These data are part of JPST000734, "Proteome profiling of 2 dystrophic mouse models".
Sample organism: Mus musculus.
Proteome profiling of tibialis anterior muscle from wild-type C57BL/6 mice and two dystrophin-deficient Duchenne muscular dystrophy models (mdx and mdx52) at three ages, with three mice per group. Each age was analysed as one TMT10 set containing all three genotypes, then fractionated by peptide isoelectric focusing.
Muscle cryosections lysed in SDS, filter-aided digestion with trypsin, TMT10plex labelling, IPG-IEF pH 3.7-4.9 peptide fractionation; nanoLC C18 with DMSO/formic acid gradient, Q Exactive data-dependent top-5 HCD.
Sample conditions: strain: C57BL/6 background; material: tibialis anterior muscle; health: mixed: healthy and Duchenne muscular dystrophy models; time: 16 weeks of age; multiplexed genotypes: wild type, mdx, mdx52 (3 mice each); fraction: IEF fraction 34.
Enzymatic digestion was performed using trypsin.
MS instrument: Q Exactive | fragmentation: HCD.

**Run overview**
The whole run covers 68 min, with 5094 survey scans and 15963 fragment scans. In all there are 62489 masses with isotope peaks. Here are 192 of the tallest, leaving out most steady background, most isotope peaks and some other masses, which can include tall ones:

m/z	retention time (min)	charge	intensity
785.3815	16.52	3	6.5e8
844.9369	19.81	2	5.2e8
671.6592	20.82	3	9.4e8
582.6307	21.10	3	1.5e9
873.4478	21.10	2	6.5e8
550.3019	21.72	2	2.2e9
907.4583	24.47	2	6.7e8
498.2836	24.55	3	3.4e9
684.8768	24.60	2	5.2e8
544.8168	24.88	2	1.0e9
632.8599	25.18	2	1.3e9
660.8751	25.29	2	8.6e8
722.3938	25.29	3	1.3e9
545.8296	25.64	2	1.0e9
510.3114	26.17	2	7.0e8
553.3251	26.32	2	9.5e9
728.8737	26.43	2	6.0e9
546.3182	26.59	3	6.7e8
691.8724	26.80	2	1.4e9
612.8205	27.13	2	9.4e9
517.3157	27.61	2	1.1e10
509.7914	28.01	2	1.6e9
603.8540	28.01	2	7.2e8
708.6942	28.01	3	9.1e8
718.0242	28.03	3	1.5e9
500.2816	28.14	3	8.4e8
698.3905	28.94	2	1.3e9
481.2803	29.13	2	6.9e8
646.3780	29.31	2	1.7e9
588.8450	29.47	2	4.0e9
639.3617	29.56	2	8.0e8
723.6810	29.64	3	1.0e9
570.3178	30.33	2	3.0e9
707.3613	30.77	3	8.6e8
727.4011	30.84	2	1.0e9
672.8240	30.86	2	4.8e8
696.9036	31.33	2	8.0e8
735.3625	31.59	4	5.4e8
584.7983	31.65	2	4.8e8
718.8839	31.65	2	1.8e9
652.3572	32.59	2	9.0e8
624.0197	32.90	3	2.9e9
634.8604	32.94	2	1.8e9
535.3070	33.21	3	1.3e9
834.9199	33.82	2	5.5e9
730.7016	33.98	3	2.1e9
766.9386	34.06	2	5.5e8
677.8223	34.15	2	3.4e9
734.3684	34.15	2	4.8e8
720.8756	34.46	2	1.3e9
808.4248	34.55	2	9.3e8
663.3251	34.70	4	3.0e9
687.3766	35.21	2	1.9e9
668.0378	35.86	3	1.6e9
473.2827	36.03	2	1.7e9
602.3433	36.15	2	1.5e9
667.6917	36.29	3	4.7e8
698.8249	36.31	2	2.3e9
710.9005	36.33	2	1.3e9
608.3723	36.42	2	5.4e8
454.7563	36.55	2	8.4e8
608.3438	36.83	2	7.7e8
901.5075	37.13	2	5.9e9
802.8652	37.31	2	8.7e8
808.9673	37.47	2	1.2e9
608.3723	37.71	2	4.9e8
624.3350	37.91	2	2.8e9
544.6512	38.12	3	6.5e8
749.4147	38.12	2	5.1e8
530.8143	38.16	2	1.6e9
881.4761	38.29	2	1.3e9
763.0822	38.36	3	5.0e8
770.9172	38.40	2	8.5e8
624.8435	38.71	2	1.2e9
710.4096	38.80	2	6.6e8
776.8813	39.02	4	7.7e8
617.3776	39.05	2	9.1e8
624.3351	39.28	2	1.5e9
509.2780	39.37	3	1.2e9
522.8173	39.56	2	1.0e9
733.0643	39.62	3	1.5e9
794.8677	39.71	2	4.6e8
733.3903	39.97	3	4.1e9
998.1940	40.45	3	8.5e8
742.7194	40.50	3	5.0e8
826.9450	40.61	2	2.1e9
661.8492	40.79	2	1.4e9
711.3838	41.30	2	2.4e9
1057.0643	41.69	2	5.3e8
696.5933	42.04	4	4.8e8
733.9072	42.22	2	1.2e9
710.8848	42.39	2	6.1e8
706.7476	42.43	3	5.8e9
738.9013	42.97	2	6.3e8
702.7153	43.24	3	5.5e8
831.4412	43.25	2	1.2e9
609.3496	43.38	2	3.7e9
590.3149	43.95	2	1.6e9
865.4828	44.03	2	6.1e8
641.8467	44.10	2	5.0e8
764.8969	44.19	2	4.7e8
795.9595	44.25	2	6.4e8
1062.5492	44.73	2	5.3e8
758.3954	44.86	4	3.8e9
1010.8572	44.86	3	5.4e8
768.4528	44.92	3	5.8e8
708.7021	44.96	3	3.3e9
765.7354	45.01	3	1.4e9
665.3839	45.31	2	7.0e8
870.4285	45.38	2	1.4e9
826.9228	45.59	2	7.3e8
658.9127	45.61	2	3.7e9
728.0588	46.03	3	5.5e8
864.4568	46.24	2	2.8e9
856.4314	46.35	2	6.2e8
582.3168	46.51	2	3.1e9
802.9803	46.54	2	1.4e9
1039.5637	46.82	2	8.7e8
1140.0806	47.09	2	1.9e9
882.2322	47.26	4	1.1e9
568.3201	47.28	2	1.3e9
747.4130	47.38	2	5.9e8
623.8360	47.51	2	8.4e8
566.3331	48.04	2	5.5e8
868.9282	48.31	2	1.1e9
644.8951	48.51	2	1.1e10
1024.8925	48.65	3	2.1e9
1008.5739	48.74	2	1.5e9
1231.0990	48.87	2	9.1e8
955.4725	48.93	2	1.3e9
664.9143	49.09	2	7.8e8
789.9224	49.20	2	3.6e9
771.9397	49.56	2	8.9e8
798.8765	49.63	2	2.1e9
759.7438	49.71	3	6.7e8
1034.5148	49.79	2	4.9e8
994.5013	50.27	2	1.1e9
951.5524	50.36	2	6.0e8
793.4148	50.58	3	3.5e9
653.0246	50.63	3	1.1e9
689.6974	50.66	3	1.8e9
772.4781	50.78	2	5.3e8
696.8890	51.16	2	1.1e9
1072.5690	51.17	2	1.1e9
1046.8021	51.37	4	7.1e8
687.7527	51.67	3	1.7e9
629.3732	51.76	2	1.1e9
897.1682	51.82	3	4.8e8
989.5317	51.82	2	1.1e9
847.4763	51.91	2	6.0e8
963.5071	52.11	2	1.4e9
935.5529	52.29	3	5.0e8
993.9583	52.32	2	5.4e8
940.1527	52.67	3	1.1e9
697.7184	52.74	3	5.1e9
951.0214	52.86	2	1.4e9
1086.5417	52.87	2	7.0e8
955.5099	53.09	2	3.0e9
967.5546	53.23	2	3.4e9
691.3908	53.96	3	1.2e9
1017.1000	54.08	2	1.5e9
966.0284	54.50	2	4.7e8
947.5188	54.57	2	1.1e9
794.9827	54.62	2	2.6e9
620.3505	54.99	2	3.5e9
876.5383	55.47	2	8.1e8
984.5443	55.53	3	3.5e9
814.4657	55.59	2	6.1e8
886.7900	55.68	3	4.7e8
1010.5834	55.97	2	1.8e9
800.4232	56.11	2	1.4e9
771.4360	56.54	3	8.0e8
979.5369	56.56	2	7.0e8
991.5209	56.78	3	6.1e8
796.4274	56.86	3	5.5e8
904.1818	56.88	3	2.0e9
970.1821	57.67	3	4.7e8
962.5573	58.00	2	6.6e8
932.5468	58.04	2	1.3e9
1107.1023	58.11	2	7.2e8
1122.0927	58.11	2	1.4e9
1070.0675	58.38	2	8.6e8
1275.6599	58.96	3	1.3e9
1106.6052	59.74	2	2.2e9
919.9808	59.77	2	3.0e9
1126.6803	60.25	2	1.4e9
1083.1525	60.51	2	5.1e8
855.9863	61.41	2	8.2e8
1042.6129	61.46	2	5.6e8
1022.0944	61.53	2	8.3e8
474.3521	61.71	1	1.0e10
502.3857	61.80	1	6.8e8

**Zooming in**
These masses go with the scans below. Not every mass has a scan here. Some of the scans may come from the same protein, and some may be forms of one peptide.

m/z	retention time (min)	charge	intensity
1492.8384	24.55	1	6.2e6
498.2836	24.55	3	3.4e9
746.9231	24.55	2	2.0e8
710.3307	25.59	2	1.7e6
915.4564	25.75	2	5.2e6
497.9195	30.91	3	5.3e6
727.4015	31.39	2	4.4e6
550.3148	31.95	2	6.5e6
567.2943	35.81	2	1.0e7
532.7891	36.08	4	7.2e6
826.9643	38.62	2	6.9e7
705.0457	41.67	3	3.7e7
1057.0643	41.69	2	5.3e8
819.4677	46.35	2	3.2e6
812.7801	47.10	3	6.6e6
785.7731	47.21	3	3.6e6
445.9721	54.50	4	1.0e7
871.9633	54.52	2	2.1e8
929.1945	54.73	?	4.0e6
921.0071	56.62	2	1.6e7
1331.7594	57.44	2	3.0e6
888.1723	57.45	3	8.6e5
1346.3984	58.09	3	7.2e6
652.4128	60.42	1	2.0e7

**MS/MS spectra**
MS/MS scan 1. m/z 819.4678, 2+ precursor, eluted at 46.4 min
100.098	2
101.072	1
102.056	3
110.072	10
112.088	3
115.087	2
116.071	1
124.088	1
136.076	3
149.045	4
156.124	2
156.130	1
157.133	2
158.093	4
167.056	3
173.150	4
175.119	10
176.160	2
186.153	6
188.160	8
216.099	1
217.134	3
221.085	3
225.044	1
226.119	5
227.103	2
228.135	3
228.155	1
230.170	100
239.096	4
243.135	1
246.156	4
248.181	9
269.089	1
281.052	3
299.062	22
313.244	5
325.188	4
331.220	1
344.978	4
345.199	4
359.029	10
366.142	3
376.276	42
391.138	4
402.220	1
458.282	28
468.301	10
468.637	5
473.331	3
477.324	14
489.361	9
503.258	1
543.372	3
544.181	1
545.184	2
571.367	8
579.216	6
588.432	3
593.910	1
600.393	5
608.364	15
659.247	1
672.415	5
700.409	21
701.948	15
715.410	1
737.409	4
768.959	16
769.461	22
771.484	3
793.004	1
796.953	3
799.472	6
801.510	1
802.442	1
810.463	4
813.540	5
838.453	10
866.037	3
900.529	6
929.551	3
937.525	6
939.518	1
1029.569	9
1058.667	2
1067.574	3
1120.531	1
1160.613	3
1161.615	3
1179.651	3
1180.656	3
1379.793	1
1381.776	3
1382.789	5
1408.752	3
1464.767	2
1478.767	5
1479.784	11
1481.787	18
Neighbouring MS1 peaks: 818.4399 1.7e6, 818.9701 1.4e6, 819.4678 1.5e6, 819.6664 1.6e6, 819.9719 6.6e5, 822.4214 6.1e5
Best candidate: [TMT6plex]-K[Succinyl]LEVTEMTK[TMT6plex] via the M+1 peak (prob. 90%)
Protein: Titin (Ttn, A2ASS6)
Explained peaks: 230.170 tag ion | 376.276 y1 | 458.282 b1 | 700.409 b3 | 608.364 y3 | 477.324 y2 | 838.453 y5 | 1029.569 b6 | 571.367 b2 | 799.472 b4 | 937.525 y6 | 900.529 b5 | 672.415 a3 | 737.409 y4 | 1180.656 y8 isotope | 543.372 a2 | 1179.651 y8 | 102.056 imm(E) | 1161.615 b7 isotope | 771.484 a4 | 1160.613 b7

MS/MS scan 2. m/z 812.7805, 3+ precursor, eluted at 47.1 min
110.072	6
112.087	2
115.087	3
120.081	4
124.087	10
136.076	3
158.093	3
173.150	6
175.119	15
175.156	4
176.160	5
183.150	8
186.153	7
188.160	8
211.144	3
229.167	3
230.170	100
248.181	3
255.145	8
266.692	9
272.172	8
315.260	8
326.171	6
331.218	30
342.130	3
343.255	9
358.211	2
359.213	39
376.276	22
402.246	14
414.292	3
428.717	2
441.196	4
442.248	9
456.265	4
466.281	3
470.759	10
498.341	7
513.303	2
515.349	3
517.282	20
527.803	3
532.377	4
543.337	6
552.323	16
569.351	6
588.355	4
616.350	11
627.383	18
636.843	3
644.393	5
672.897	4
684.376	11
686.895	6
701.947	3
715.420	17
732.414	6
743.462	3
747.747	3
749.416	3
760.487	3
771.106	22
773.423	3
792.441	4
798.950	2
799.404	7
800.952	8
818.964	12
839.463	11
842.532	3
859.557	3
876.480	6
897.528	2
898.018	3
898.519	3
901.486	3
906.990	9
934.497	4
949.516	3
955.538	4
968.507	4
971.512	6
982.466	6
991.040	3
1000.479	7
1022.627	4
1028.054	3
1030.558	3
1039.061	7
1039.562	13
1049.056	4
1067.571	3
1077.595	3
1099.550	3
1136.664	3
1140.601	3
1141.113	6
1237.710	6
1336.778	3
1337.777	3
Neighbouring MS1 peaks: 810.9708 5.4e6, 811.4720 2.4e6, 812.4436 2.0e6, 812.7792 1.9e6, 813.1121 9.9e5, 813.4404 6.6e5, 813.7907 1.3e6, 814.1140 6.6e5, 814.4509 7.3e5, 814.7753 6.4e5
Best candidate: [TMT6plex]-EPLDDGGSVVTNYVVERK[TMT6plex] via the M+1 peak (prob. 99%)
Protein: Titin (Ttn, A2ASS6)
Explained peaks: 230.170 tag ion | 359.213 b1 | 376.276 y1 | 1039.562 y17++ isotope | 818.964 y13++ | 684.376 b4 | 266.692 y2++ | 799.404 b5 | 1000.479 b8 | 1039.061 y17++ | 569.351 b3 | 876.480 y14++ | 1237.710 y8 | 326.171 int. PLD | 982.466 b8-H2O | 644.393 y3-NH3 | 532.377 y2 | 456.265 b2 | 441.196 int. PLDD | 1022.627 y6 | 1099.550 b9 | 1337.777 y9 isotope | 515.349 y2-NH3 | 743.462 y4-NH3 | 136.076 imm(Y) | 1336.778 y9 | 1136.664 y7 | 842.532 y5-NH3 | 760.487 y4 | 859.557 y5 | 112.087 imm(R-NH3)

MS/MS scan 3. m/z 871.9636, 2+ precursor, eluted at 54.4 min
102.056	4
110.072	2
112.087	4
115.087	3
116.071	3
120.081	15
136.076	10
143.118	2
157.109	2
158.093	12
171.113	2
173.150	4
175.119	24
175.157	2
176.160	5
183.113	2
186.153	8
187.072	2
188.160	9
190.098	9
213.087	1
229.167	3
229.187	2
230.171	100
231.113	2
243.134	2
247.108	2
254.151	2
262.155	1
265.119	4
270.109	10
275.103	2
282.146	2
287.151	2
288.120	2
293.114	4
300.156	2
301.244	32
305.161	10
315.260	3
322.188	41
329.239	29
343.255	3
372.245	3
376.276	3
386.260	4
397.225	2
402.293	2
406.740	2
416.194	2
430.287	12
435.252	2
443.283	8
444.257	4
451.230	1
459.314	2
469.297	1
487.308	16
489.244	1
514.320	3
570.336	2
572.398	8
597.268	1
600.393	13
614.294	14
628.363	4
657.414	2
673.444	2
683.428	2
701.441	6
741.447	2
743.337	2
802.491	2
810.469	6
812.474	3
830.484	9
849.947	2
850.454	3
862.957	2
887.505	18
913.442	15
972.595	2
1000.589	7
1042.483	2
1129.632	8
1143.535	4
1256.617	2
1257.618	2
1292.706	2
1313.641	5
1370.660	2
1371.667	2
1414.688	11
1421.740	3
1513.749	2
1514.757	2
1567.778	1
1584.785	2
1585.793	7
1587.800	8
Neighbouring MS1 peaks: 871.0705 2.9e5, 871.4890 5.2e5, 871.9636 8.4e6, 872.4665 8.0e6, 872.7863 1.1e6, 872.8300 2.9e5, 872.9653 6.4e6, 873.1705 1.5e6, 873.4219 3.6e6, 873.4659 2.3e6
Best candidate: [TMT6plex]-VTGLTEGLEYEFR (prob. 99%)
Protein: Titin (Ttn, A2ASS6)
Explained peaks: 230.171 tag ion | 322.188 y2 | 301.244 a1 | 329.239 b1 | 175.119 y1 | 887.505 b7 | 487.308 b3 | 913.442 y7 | 120.081 imm(F) | 614.294 y4 | 600.393 b4 | 158.093 y1-NH3 | 430.287 b2 | 1414.688 y12 | 270.109 int. TEG-H2O | 136.076 imm(Y) | 305.161 y2-NH3 | 830.484 b6 | 1129.632 b9 | 572.398 a4 | 1000.589 b8 | 701.441 b5 | 1313.641 y11 | 293.114 int. EY | 265.119 int. EY-CO | 102.056 imm(E) | 1143.535 y9 | 112.087 imm(R-NH3) | 812.474 b6-H2O | 1421.740 b11 | 683.428 b5-H2O | 1042.483 y8 | 1292.706 b10 | 402.293 a2 | 1257.618 y10 isotope | 972.595 a8 | 275.103 int. EY-H2O | 171.113 int. GL | 300.156 int. EGL | 143.118 int. GL-CO | 157.109 y1-H2O | 743.337 y5 | 243.134 int. LE | 862.957 prec-H2O++ | 187.072 int. EG | 288.120 int. TEG | 802.491 a6 | 1256.617 y10 | 673.444 a5 | 282.146 int. EGL-H2O | 459.314 a3 | 597.268 y4-NH3 | 451.230 y3 | 469.297 b3-H2O

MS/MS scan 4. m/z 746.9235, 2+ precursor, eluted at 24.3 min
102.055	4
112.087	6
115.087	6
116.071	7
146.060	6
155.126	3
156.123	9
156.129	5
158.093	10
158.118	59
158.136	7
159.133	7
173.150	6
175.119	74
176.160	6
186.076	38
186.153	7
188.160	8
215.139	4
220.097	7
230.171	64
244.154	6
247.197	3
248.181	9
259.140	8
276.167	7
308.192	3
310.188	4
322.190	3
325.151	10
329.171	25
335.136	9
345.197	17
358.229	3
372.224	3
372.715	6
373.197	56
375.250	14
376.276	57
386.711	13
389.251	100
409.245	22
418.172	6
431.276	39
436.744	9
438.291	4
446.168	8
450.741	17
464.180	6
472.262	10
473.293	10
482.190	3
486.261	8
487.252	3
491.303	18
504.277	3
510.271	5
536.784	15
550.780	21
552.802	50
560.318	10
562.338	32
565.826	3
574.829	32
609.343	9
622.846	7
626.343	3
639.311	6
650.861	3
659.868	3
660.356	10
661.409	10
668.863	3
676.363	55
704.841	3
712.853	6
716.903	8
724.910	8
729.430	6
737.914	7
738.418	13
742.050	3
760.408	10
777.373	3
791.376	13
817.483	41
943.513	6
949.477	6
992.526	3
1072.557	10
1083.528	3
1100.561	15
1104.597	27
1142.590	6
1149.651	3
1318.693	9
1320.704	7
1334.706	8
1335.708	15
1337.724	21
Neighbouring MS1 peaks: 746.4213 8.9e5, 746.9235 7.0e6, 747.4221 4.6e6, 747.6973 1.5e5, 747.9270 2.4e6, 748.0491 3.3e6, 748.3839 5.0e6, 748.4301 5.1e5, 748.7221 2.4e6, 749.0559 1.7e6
Best candidate: [TMT6plex]-DK[TMT6plex]DATDLTR (prob. 99%)
Protein: Titin (Ttn, A2ASS6)
Explained peaks: 389.251 y3 | 175.119 y1 | 230.171 tag ion | 676.363 y6 | 552.802 b6++ | 817.483 b3 | 574.829 y8++ | 1104.597 b6 | 345.197 b1 | 738.418 prec-H2O++ isotope | 158.093 y1-NH3 | 609.343 b7++ | 259.140 y2-NH3 | 276.167 y2 | 737.914 prec-H2O++ | 112.087 imm(R-NH3) | 372.224 y3-NH3 | 650.861 b8-H2O++ | 565.826 y8-H2O++ | 487.252 y4-NH3 | 504.277 y4 | 659.868 b8++

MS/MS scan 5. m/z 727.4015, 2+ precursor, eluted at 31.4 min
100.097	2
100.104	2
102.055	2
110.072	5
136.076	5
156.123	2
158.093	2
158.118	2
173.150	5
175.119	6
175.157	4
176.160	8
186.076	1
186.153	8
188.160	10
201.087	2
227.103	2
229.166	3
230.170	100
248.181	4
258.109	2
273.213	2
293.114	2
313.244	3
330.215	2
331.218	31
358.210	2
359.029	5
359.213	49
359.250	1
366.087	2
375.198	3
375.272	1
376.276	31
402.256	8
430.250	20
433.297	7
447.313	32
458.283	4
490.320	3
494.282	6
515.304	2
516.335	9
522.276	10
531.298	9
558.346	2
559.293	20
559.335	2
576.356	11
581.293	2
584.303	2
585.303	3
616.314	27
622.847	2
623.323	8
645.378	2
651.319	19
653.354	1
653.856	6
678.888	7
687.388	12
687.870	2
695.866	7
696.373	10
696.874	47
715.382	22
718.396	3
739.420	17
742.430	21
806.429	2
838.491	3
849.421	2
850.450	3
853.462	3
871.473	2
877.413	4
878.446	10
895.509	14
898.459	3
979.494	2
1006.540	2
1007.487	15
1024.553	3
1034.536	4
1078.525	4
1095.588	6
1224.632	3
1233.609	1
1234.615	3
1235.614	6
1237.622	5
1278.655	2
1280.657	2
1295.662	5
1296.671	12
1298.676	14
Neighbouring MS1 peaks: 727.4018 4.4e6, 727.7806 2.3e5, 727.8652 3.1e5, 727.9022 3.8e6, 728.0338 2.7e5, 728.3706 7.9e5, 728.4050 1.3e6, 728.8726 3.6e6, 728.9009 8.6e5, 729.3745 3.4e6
Best candidate: [TMT6plex]-EAEGVYEAK[TMT6plex] (prob. 99%)
Protein: Titin (Ttn, A2ASS6)
Explained peaks: 230.170 tag ion | 359.213 b1 | 447.313 y2 | 376.276 y1 | 331.218 a1 | 616.314 b4 | 715.382 b5 | 559.293 b3 | 430.250 b2 | 739.420 y4 | 1007.487 b7 | 895.509 y6 | 687.388 a5 | 576.356 y3 | 878.446 b6 | 531.298 a3 | 402.256 a2 | 1095.588 y8 | 136.076 imm(Y) | 1078.525 b8 | 838.491 y5 | 718.396 prec-H2O++ | 1024.553 y7 | 850.450 a6 | 558.346 y3-H2O | 102.055 imm(E) | 293.114 int. YE | 201.087 int. AE | 1006.540 y7-H2O | 258.109 int. AEG | 979.494 a7 | 359.250 y1-NH3

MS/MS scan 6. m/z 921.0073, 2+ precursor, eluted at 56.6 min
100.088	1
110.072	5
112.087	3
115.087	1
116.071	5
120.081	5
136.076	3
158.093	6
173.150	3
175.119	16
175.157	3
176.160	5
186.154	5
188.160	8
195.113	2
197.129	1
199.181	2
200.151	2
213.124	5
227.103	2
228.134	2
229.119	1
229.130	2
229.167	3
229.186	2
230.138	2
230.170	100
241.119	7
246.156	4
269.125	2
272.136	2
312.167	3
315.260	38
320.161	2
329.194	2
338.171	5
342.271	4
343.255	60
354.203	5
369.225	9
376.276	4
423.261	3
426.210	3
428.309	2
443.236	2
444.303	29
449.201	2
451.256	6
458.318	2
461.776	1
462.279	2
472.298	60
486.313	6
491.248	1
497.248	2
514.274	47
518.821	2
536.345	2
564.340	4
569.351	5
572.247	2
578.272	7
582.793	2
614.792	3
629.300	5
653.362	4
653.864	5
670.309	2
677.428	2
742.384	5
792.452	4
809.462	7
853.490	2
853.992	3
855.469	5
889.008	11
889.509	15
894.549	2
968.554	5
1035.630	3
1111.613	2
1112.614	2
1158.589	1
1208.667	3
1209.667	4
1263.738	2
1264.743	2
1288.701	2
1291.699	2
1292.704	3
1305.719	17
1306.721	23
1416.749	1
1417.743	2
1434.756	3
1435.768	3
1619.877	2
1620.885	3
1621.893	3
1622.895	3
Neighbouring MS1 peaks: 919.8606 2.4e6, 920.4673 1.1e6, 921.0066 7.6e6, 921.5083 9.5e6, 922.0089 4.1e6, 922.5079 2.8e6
Best candidate: [TMT6plex]-LEPPE[Methyl]LILDANM[Oxidation]AR (prob. 90%)
Protein: Titin (Ttn, A2ASS6)
Explained peaks: 230.170 tag ion | 343.255 b1 | 472.298 b2 | 514.274 y5-CH4SO | 315.260 a1 | 444.303 a2 | 1306.721 y12-CH4SO isotope | 1305.719 y12-CH4SO | 175.119 y1 | 889.509 prec-CH4SO++ isotope | 889.008 prec-CH4SO++ | 809.462 b5 | 578.272 y5 | 451.256 int. PPE[Methyl]L | 158.093 y1-NH3 | 569.351 b3 | 855.469 y8-CH4SO | 338.171 int. PPE[Methyl] | 629.300 y6-CH4SO | 354.203 int. PE[Methyl]L | 742.384 y7-CH4SO | 968.554 y9-CH4SO | 246.156 y2 | 1209.667 y11-CH4SO isotope | 564.340 int. PPE[Methyl]LI | 1208.667 y11-CH4SO | 1435.768 y13-CH4SO isotope | 112.087 imm(R-NH3) | 1035.630 b7 | 1434.756 y13-CH4SO | 1264.743 b9 isotope | 443.236 y4-CH4SO | 1263.738 b9 | 677.428 int. PPE[Methyl]LIL | 320.161 int. PPE[Methyl]-H2O | 329.194 y3-CH4SO | 229.130 y2-NH3 | 1112.614 y10-CH4SO isotope | 1111.613 y10-CH4SO | 1158.589 y10-NH3

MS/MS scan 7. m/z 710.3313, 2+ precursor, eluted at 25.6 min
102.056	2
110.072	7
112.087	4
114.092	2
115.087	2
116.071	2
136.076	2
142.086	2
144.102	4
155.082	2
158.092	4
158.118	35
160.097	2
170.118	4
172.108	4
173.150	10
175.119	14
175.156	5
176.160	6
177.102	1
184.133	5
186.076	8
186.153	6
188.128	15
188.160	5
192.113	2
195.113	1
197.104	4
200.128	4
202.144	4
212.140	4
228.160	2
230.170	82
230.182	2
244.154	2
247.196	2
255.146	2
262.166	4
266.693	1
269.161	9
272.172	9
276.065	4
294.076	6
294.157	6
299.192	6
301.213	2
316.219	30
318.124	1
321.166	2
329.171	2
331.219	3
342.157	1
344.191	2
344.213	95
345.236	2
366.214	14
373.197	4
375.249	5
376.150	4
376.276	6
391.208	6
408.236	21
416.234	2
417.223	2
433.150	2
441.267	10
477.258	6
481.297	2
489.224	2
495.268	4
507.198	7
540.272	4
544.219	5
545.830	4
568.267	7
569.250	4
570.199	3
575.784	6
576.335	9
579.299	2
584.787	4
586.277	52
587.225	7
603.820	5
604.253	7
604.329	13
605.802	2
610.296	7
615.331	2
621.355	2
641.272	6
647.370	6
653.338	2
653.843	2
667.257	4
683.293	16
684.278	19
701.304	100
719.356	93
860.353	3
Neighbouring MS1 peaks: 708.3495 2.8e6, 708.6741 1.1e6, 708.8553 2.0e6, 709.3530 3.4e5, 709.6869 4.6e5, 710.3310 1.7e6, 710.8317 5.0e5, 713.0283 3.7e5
Best candidate: [TMT6plex]-NPYDPPGRC[Carbamidomethyl]D (prob. 99%)
Protein: Titin (Ttn, A2ASS6)
Explained peaks: 701.304 y6 | 344.213 b1 | 719.356 b4 | 230.170 tag ion | 316.219 a1 | 408.236 int. PPGR | 684.278 y6-NH3 | 683.293 y6-H2O | 604.329 b3 | 441.267 b2 | 576.335 a3 | 587.225 y5-NH3 | 604.253 y5 | 507.198 y4 | 568.267 int. PPGRC[Carbamidomethyl] | 294.076 y2 | 112.087 imm(R-NH3) | 376.150 int. PYD | 276.065 y2-H2O | 136.076 imm(Y) | 433.150 y3-NH3 | 155.082 int. PG | 195.113 int. PP

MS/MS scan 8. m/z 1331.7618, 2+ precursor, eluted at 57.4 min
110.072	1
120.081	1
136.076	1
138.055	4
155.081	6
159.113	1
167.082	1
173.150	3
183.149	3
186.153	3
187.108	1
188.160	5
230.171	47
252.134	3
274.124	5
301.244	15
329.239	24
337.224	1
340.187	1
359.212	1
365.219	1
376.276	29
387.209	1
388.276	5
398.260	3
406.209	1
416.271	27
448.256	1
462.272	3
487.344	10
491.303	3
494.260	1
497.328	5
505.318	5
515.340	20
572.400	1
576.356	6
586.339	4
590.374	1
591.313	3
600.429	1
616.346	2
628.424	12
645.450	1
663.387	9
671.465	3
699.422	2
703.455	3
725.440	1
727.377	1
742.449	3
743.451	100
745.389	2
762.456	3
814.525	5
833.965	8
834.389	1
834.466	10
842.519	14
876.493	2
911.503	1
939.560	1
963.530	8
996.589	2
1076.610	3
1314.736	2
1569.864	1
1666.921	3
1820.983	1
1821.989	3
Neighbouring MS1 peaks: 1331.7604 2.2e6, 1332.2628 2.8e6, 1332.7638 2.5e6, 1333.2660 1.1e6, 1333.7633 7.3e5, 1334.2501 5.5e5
Best candidate: [TMT6plex]-VSVLDVPGPPGPIEISNVSAEK[TMT6plex] (prob. 99%)
Protein: Titin (Ttn, A2ASS6)
Explained peaks: 743.451 b5 | 230.171 tag ion | 376.276 y1 | 416.271 b2 | 329.239 b1 | 515.340 b3 | 301.244 a1 | 842.519 b6 | 628.424 b4 | 834.466 y14++ isotope | 487.344 a3 | 663.387 y4 | 833.965 y14++ | 963.530 y7 | 155.081 int. PG | 576.356 y3 | 497.328 b3-H2O | 388.276 a2 | 505.318 y2 | 814.525 a6 | 398.260 b2-H2O | 591.313 int. PPGPIE | 252.134 int. PGP | 1666.921 y14 | 462.272 int. PPGPI | 762.456 y5 | 1821.989 y16 isotope | 1076.610 y8 | 996.589 b8 | 876.493 y6 | 406.209 int. PGPPG | 187.108 int. SV | 340.187 int. PIE | 159.113 int. SV-CO | 725.440 b5-H2O | 600.429 a4 | 1820.983 y16 | 365.219 int. PGPI | 1569.864 y13 | 494.260 int. PGPIE

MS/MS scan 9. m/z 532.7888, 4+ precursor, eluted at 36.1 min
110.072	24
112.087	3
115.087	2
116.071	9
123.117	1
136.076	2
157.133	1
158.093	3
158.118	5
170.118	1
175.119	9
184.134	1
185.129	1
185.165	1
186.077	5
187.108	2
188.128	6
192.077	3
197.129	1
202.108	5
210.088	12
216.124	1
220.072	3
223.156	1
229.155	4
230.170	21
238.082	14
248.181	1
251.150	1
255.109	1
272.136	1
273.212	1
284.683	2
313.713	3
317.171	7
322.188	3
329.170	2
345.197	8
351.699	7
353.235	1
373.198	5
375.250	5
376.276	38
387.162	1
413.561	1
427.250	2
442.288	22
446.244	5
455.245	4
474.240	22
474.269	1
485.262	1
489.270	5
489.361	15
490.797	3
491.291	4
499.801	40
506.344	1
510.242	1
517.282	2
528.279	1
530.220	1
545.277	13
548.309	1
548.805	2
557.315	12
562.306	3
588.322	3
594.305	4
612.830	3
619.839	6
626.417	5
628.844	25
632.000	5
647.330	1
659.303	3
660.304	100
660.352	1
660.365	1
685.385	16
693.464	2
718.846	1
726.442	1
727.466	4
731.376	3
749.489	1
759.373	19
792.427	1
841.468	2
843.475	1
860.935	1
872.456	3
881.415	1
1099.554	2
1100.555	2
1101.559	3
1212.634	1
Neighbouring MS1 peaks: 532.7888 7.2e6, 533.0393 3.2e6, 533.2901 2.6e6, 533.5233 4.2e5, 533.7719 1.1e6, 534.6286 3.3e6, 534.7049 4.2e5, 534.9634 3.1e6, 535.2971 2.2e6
Best candidate: [TMT6plex]-DEADVLE[Methyl]DDRTHIK[TMT6plex] (prob. 90%)
Protein: Titin (Ttn, A2ASS6)
Explained peaks: 660.304 b4 | 499.801 y6++ | 376.276 y1 | 628.844 y8++ | 110.072 imm(H) | 474.240 b2 | 442.288 y5++ | 230.170 tag ion | 759.373 b5 | 685.385 y9++ | 489.361 y2 | 545.277 b3 | 557.315 y7++ | 345.197 b1 | 619.839 y8-H2O++ | 626.417 y3 | 446.244 a2 | 727.466 y4 | 491.291 y6-NH3++ | 490.797 y6-H2O++ | 313.713 y3++ | 872.456 b6 | 731.376 a5 | 112.087 imm(R-NH3) | 548.805 y7-NH3++ | 517.282 a3 | 530.220 int. E[Methyl]DDR | 272.136 int. DR | 387.162 int. DDR | 548.309 y7-H2O++ | 510.242 int. DRTH | 251.150 int. HI | 223.156 int. HI-CO | 792.427 y11++

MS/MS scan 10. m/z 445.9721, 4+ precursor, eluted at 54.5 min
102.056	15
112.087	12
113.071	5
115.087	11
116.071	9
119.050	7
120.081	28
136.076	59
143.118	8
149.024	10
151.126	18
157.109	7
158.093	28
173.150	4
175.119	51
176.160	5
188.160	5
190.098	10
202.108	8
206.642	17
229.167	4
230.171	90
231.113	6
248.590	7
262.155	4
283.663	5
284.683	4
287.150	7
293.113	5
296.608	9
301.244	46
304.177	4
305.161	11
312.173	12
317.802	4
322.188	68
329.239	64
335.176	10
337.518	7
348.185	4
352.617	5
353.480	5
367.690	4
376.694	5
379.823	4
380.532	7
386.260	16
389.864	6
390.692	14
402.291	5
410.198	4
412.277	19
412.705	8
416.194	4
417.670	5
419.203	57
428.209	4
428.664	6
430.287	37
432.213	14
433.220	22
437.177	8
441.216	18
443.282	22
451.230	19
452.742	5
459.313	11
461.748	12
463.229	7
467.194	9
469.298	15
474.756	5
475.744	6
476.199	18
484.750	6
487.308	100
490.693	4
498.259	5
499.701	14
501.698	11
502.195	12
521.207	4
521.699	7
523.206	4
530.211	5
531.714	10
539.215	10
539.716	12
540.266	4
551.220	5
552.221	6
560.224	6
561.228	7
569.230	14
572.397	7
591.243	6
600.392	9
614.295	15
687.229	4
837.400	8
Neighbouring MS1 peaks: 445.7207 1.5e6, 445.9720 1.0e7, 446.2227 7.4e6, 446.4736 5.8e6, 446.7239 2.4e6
Compared with scan 3, the neutral mass is about 37.95 Da heavier. Shared peaks include that scan's b1, b2, b3, b4, y1, y2, y3 and y4.
Best candidate: [TMT6plex]-VTGLTEGLEYEFR, carrying a calcium ion in place of two protons (+37.947 Da) at an undetermined site (prob. 90%)
Protein: Titin (Ttn, A2ASS6)
Explained peaks: 487.308 b3 | 230.171 tag ion | 322.188 y2 | 329.239 b1 | 136.076 imm(Y) | 175.119 y1 | 301.244 a1 | 430.287 b2 | 120.081 imm(F) | 158.093 y1-NH3 | 433.220 y3-H2O | 412.277 b2-H2O | 451.230 y3 | 476.199 y7++ | 469.298 b3-H2O | 614.295 y4 | 102.056 imm(E) | 112.087 imm(R-NH3) | 459.313 a3 | 305.161 y2-NH3 | 531.714 y8-H2O++ | 467.194 y7-H2O++ | 600.392 b4 | 572.397 a4 | 157.109 y1-H2O | 591.243 y9++ | 402.291 a2 | 293.113 int. YE | 304.177 y2-H2O

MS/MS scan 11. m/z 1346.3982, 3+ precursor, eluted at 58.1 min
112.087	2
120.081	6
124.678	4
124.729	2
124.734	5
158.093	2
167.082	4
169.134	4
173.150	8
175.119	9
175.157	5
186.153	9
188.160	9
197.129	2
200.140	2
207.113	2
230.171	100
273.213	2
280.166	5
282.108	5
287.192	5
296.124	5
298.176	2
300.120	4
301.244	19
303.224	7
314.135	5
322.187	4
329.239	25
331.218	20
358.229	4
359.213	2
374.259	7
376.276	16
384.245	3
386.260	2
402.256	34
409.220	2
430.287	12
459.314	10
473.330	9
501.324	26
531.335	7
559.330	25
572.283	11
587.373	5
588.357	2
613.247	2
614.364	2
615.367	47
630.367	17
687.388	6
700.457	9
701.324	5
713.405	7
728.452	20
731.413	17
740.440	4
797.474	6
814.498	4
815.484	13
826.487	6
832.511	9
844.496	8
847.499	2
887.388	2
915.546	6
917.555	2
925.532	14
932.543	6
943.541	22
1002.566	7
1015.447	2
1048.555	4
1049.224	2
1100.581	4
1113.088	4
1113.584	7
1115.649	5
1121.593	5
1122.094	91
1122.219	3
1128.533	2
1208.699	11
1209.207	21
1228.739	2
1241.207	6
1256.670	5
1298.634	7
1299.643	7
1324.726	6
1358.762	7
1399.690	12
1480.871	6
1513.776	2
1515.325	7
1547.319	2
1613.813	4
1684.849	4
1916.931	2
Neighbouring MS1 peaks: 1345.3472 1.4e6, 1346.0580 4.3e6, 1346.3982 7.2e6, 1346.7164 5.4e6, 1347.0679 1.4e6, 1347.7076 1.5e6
Best candidate: [TMT6plex]-TAVNISQPSEPSDPVTILAEN[Deamidated]VPPRIELSVEM[Oxidation]K[TMT6plex] via the M+1 peak (prob. 65%); or [TMT6plex]-TAVNISQPSEPSDPVTILAENVPPRIELSVEM[Oxidation]K[TMT6plex] via the M+2 peak (prob. 20%)
Protein: Titin (Ttn, A2ASS6)
Explained peaks (first sequence): 230.171 tag ion | 615.367 b4 | 402.256 b2 | 501.324 b3 | 943.541 b7 | 331.218 b1 | 728.452 b5 | 376.276 y1 | 925.532 b7-H2O | 815.484 b6 | 459.314 y2-CH4SO | 473.330 a3 | 700.457 a5 | 374.259 a2 | 1515.325 y26-CH4SO++ | 303.224 a1 | 797.474 b6-H2O | 1324.726 prec-CH4SO+++ | 1241.207 y20++ | 915.546 a7 | 314.135 int. PSE | 280.166 int. PVT-H2O | 587.373 a4 | 296.124 int. PSE-H2O | 1256.670 b10 | 282.108 int. PSD-H2O | 300.120 int. PSD | 384.245 b2-H2O | 298.176 int. PVT | 613.247 int. PSEPSD | 588.357 y3-CH4SO | 112.087 imm(R-NH3) | 1547.319 y26++

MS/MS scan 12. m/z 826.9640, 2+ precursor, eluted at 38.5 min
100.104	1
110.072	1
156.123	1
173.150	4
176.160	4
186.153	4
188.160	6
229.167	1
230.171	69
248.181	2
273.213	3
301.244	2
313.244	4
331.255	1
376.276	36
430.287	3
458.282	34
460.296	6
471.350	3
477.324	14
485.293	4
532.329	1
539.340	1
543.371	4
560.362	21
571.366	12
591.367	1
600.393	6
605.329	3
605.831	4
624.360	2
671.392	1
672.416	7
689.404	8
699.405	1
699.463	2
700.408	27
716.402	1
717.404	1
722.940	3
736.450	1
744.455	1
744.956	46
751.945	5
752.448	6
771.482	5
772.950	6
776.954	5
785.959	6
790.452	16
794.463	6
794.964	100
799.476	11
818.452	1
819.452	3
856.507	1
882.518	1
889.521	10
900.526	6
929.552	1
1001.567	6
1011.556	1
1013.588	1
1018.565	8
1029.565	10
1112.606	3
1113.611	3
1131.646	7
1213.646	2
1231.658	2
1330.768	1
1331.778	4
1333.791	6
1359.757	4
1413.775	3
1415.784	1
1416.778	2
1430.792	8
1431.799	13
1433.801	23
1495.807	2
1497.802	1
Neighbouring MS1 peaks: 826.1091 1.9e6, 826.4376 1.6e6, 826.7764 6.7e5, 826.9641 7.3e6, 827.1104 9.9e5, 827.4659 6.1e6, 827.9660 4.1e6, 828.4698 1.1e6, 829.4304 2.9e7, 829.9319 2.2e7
Best candidate: [TMT6plex]-K[Succinyl]LEVTEM[Oxidation]TK[TMT6plex] (prob. 90%)
Protein: Titin (Ttn, A2ASS6)
Explained peaks: 794.964 prec-CH4SO++ | 230.171 tag ion | 376.276 y1 | 458.282 b1 | 700.408 b3 | 560.362 y3-CH4SO | 790.452 y5-CH4SO | 477.324 y2 | 571.366 b2 | 799.476 b4 | 889.521 y6-CH4SO | 1029.565 b6 | 689.404 y4-CH4SO | 1018.565 y7-CH4SO | 672.416 a3 | 1131.646 y8-CH4SO | 460.296 y2-NH3 | 1001.567 a6 | 900.526 b5 | 771.482 a4 | 543.371 a2 | 430.287 a1 | 1113.611 b7-CH4SO isotope | 1112.606 b7-CH4SO | 624.360 y3 | 1213.646 b8-CH4SO | 1011.556 b6-H2O | 818.452 prec-NH3++ | 882.518 b5-H2O

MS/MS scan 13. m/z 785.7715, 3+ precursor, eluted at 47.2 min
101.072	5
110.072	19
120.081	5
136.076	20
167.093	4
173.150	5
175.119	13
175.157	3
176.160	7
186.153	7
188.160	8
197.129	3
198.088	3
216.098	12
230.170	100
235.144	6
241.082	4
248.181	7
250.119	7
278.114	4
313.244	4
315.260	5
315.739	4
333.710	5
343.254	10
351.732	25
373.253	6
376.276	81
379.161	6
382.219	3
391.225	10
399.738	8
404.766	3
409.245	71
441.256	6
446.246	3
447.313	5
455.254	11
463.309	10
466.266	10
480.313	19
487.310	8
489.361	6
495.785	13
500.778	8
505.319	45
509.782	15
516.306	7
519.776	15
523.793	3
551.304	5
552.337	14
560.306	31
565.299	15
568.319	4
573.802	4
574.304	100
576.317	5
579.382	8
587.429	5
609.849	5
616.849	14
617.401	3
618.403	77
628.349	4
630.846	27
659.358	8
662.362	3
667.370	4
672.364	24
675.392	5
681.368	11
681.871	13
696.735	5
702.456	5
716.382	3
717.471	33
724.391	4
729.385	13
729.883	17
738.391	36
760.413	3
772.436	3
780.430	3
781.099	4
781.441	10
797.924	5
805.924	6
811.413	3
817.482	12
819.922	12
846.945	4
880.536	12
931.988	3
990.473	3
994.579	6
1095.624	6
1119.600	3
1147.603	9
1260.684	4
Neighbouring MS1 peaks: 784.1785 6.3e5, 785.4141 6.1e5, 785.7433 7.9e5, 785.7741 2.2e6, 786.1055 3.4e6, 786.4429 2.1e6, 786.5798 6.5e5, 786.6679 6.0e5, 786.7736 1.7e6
Best candidate: [TMT6plex]-K[TMT6plex]DDGGSEITNYVLEK[TMT6plex] (prob. 99%)
Protein: Titin (Ttn, A2ASS6)
Explained peaks: 230.170 tag ion | 574.304 b7++ | 376.276 y1 | 618.403 y3 | 409.245 b3++ | 505.319 y2 | 738.391 b10++ | 717.471 y4 | 630.846 b8++ | 351.732 b2++ | 672.364 b9-H2O++ | 136.076 imm(Y) | 729.883 b10-NH3++ | 565.299 b7-H2O++ | 509.782 b6++ | 729.385 b10-H2O++ | 681.871 b9++ isotope | 817.482 b3 | 216.098 int. TN | 819.922 b11++ | 880.536 y5 | 681.368 b9++ | 466.266 b5++ | 1147.603 b7 | 500.778 b6-H2O++ | 487.310 y2-H2O | 250.119 int. NY-CO | 1095.624 y7 | 379.161 int. TNY | 994.579 y6 | 702.456 b2 | 587.429 b1 | 1260.684 b8 | 278.114 int. NY | 198.088 int. TN-H2O | 811.413 b11-NH3++ | 1119.600 a7

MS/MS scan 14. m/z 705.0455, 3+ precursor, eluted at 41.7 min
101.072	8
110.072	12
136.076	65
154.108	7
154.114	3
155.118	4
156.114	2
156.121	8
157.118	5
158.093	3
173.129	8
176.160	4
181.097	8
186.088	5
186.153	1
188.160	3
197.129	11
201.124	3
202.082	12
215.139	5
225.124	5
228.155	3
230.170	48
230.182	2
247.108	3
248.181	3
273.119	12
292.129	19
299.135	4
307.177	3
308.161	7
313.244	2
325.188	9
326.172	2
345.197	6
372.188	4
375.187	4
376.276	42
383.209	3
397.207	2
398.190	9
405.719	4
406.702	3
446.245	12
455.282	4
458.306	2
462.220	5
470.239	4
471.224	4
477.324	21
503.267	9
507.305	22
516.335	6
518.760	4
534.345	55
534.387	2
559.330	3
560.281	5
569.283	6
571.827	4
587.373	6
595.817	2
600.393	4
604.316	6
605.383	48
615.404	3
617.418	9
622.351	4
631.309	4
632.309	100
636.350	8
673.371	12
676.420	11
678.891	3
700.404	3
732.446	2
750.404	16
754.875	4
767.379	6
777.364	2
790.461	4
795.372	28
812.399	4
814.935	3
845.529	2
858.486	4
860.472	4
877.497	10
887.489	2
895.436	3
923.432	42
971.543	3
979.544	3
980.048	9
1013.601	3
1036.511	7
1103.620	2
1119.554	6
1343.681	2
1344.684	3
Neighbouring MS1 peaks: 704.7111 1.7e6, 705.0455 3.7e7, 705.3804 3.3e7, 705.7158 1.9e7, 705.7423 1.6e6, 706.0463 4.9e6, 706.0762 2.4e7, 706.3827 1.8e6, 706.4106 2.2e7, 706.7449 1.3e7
Best candidate: [TMT6plex]-DTGEYQLTVSNAAGTK[TMT6plex] (prob. 99%)
Protein: Titin (Ttn, A2ASS6)
Explained peaks: 632.309 b4 | 136.076 imm(Y) | 534.345 y3 | 230.170 tag ion | 605.383 y4 | 923.432 b6 | 376.276 y1 | 795.372 b5 | 477.324 y2 | 292.129 int. YQ | 273.119 int. SNA | 202.082 int. SN | 446.245 b2 | 197.129 int. LT-H2O | 676.420 y5 | 877.497 y7 | 503.267 b3 | 173.129 int. TV-CO | 101.072 imm(Q) | 1036.511 b7 | 767.379 a5 | 587.373 y4-H2O | 604.316 a4 | 345.197 b1 | 1119.554 b8-H2O | 516.335 y3-H2O | 186.088 int. NA | 215.139 int. LT | 860.472 y7-NH3 | 790.461 y6 | 372.188 int. VSNA | 201.124 int. TV | 895.436 a6 | 158.093 int. NA-CO | 777.364 b5-H2O

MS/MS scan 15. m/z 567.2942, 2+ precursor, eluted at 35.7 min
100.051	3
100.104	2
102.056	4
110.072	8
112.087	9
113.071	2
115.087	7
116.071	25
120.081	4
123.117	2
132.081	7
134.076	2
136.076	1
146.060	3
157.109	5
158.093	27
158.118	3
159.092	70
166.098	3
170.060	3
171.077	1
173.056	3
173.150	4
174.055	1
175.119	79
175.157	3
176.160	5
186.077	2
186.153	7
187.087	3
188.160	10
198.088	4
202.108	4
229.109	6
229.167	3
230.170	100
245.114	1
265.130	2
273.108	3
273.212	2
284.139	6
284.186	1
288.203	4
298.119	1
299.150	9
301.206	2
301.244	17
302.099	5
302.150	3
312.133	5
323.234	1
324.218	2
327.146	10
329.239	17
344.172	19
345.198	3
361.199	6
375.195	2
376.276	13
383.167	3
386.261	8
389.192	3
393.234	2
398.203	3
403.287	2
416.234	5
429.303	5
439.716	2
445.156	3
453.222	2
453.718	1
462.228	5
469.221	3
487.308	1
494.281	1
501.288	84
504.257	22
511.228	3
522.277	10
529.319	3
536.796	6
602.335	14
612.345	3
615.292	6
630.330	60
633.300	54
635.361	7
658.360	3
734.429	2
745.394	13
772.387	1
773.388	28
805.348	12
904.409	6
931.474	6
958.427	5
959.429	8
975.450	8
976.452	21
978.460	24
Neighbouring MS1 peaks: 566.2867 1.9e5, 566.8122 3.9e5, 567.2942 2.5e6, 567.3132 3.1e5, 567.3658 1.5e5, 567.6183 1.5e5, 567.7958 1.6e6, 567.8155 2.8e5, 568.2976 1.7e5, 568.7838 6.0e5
Best candidate: [TMT6plex]-VGDEE[Methyl]WR (prob. 90%)
Protein: Titin (Ttn, A2ASS6)
Explained peaks: 230.170 tag ion | 501.288 b3 | 175.119 y1 | 159.092 imm(W) | 630.330 b4 | 633.300 y4 | 773.388 b5 | 158.093 y1-NH3 | 504.257 y3 | 344.172 y2-NH3 | 301.244 a1 | 329.239 b1 | 602.335 a4 | 745.394 a5 | 805.348 y6 | 112.087 imm(R-NH3) | 386.261 b2 | 615.292 y4-H2O | 361.199 y2 | 302.099 int. GDE | 157.109 y1-H2O | 102.056 imm(E) | 273.108 int. EE[Methyl] | 445.156 int. GDEE[Methyl] | 173.056 int. GD | 245.114 int. EE[Methyl]-CO

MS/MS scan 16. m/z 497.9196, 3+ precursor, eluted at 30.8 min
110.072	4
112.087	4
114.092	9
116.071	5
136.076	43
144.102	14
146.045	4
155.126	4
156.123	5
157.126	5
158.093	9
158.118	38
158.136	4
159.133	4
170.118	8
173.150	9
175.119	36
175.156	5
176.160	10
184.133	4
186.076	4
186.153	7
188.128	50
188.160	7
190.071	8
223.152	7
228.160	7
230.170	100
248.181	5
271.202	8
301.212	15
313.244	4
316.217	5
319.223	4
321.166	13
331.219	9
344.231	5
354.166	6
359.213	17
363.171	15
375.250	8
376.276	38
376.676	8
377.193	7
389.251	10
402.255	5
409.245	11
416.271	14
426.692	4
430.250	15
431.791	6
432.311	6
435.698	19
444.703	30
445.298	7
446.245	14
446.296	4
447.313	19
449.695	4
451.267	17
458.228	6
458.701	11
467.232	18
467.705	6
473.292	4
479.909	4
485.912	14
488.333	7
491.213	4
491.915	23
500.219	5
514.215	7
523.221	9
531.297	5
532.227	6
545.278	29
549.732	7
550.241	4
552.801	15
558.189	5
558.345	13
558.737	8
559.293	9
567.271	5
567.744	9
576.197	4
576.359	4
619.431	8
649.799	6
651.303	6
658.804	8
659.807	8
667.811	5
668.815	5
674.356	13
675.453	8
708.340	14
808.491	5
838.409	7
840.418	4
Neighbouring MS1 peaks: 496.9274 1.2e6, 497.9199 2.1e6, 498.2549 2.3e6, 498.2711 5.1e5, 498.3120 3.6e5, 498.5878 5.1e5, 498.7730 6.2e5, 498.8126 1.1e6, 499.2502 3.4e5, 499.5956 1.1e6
Best candidate: [TMT6plex]-EAEGVYEAK[TMT6plex], carrying a calcium ion in place of two protons (+37.947 Da) at an undetermined site (prob. 25%)
Protein: Titin (Ttn, A2ASS6), if the peptide is right
Explained peaks: 230.170 tag ion | 136.076 imm(Y) | 376.276 y1 | 491.915 prec-H2O+++ | 447.313 y2 | 467.232 y6++ | 359.213 b1 | 430.250 b2 | 331.219 a1 | 559.293 b3 | 458.228 y6-H2O++ | 531.297 a3 | 402.255 a2 | 567.271 y8++

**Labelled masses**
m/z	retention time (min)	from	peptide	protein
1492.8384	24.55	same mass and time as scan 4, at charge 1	[TMT6plex]-DK[TMT6plex]DATDLTR	Ttn
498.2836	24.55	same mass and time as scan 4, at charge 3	[TMT6plex]-DK[TMT6plex]DATDLTR	Ttn
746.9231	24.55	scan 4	[TMT6plex]-DK[TMT6plex]DATDLTR	Ttn
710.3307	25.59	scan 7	[TMT6plex]-NPYDPPGRC[Carbamidomethyl]D	Ttn
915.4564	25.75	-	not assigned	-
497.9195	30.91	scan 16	[TMT6plex]-EAEGVYEAK[TMT6plex], carrying a calcium ion in place of two protons (+37.947 Da) at an undetermined site (only a guess)	Ttn, if the peptide is right
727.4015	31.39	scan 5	[TMT6plex]-EAEGVYEAK[TMT6plex]	Ttn
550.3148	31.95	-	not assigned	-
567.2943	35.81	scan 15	[TMT6plex]-VGDEE[Methyl]WR	Ttn
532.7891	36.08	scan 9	[TMT6plex]-DEADVLE[Methyl]DDRTHIK[TMT6plex]	Ttn
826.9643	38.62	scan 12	[TMT6plex]-K[Succinyl]LEVTEM[Oxidation]TK[TMT6plex]	Ttn
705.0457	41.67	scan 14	[TMT6plex]-DTGEYQLTVSNAAGTK[TMT6plex]	Ttn
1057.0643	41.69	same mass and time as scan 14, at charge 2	[TMT6plex]-DTGEYQLTVSNAAGTK[TMT6plex]	Ttn
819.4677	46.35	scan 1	[TMT6plex]-K[Succinyl]LEVTEMTK[TMT6plex] via the M+1 peak	Ttn
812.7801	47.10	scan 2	[TMT6plex]-EPLDDGGSVVTNYVVERK[TMT6plex] via the M+1 peak	Ttn
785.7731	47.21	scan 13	[TMT6plex]-K[TMT6plex]DDGGSEITNYVLEK[TMT6plex]	Ttn
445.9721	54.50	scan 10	[TMT6plex]-VTGLTEGLEYEFR with a calcium ion in place of two protons (+37.947 Da) (unlocalised)	Ttn
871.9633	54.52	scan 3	[TMT6plex]-VTGLTEGLEYEFR	Ttn
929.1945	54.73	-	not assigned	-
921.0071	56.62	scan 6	[TMT6plex]-LEPPE[Methyl]LILDANM[Oxidation]AR	Ttn
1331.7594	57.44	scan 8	[TMT6plex]-VSVLDVPGPPGPIEISNVSAEK[TMT6plex]	Ttn
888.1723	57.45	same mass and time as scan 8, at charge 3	[TMT6plex]-VSVLDVPGPPGPIEISNVSAEK[TMT6plex]	Ttn
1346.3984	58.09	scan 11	[TMT6plex]-TAVNISQPSEPSDPVTILAEN[Deamidated]VPPRIELSVEM[Oxidation]K[TMT6plex] via the M+1 peak (uncertain)	Ttn
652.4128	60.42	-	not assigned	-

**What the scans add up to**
- Scans 1, 2, 3, 4, 5, 6, 7, 8, 9, 10, 11, 12, 13, 14 and 15: 13 peptides of Titin (Ttn, A2ASS6). These scans cover residues 18644-18657, 18943-18949, 19002-19015, 19121-19138, 19366-19381, 20027-20035, 20593-20601, 20675-20683, 21059-21091, 21272-21281, 21890-21904, 22026-22038 and 22256-22277 of its 35213 residues. Scan 16 may belong here too.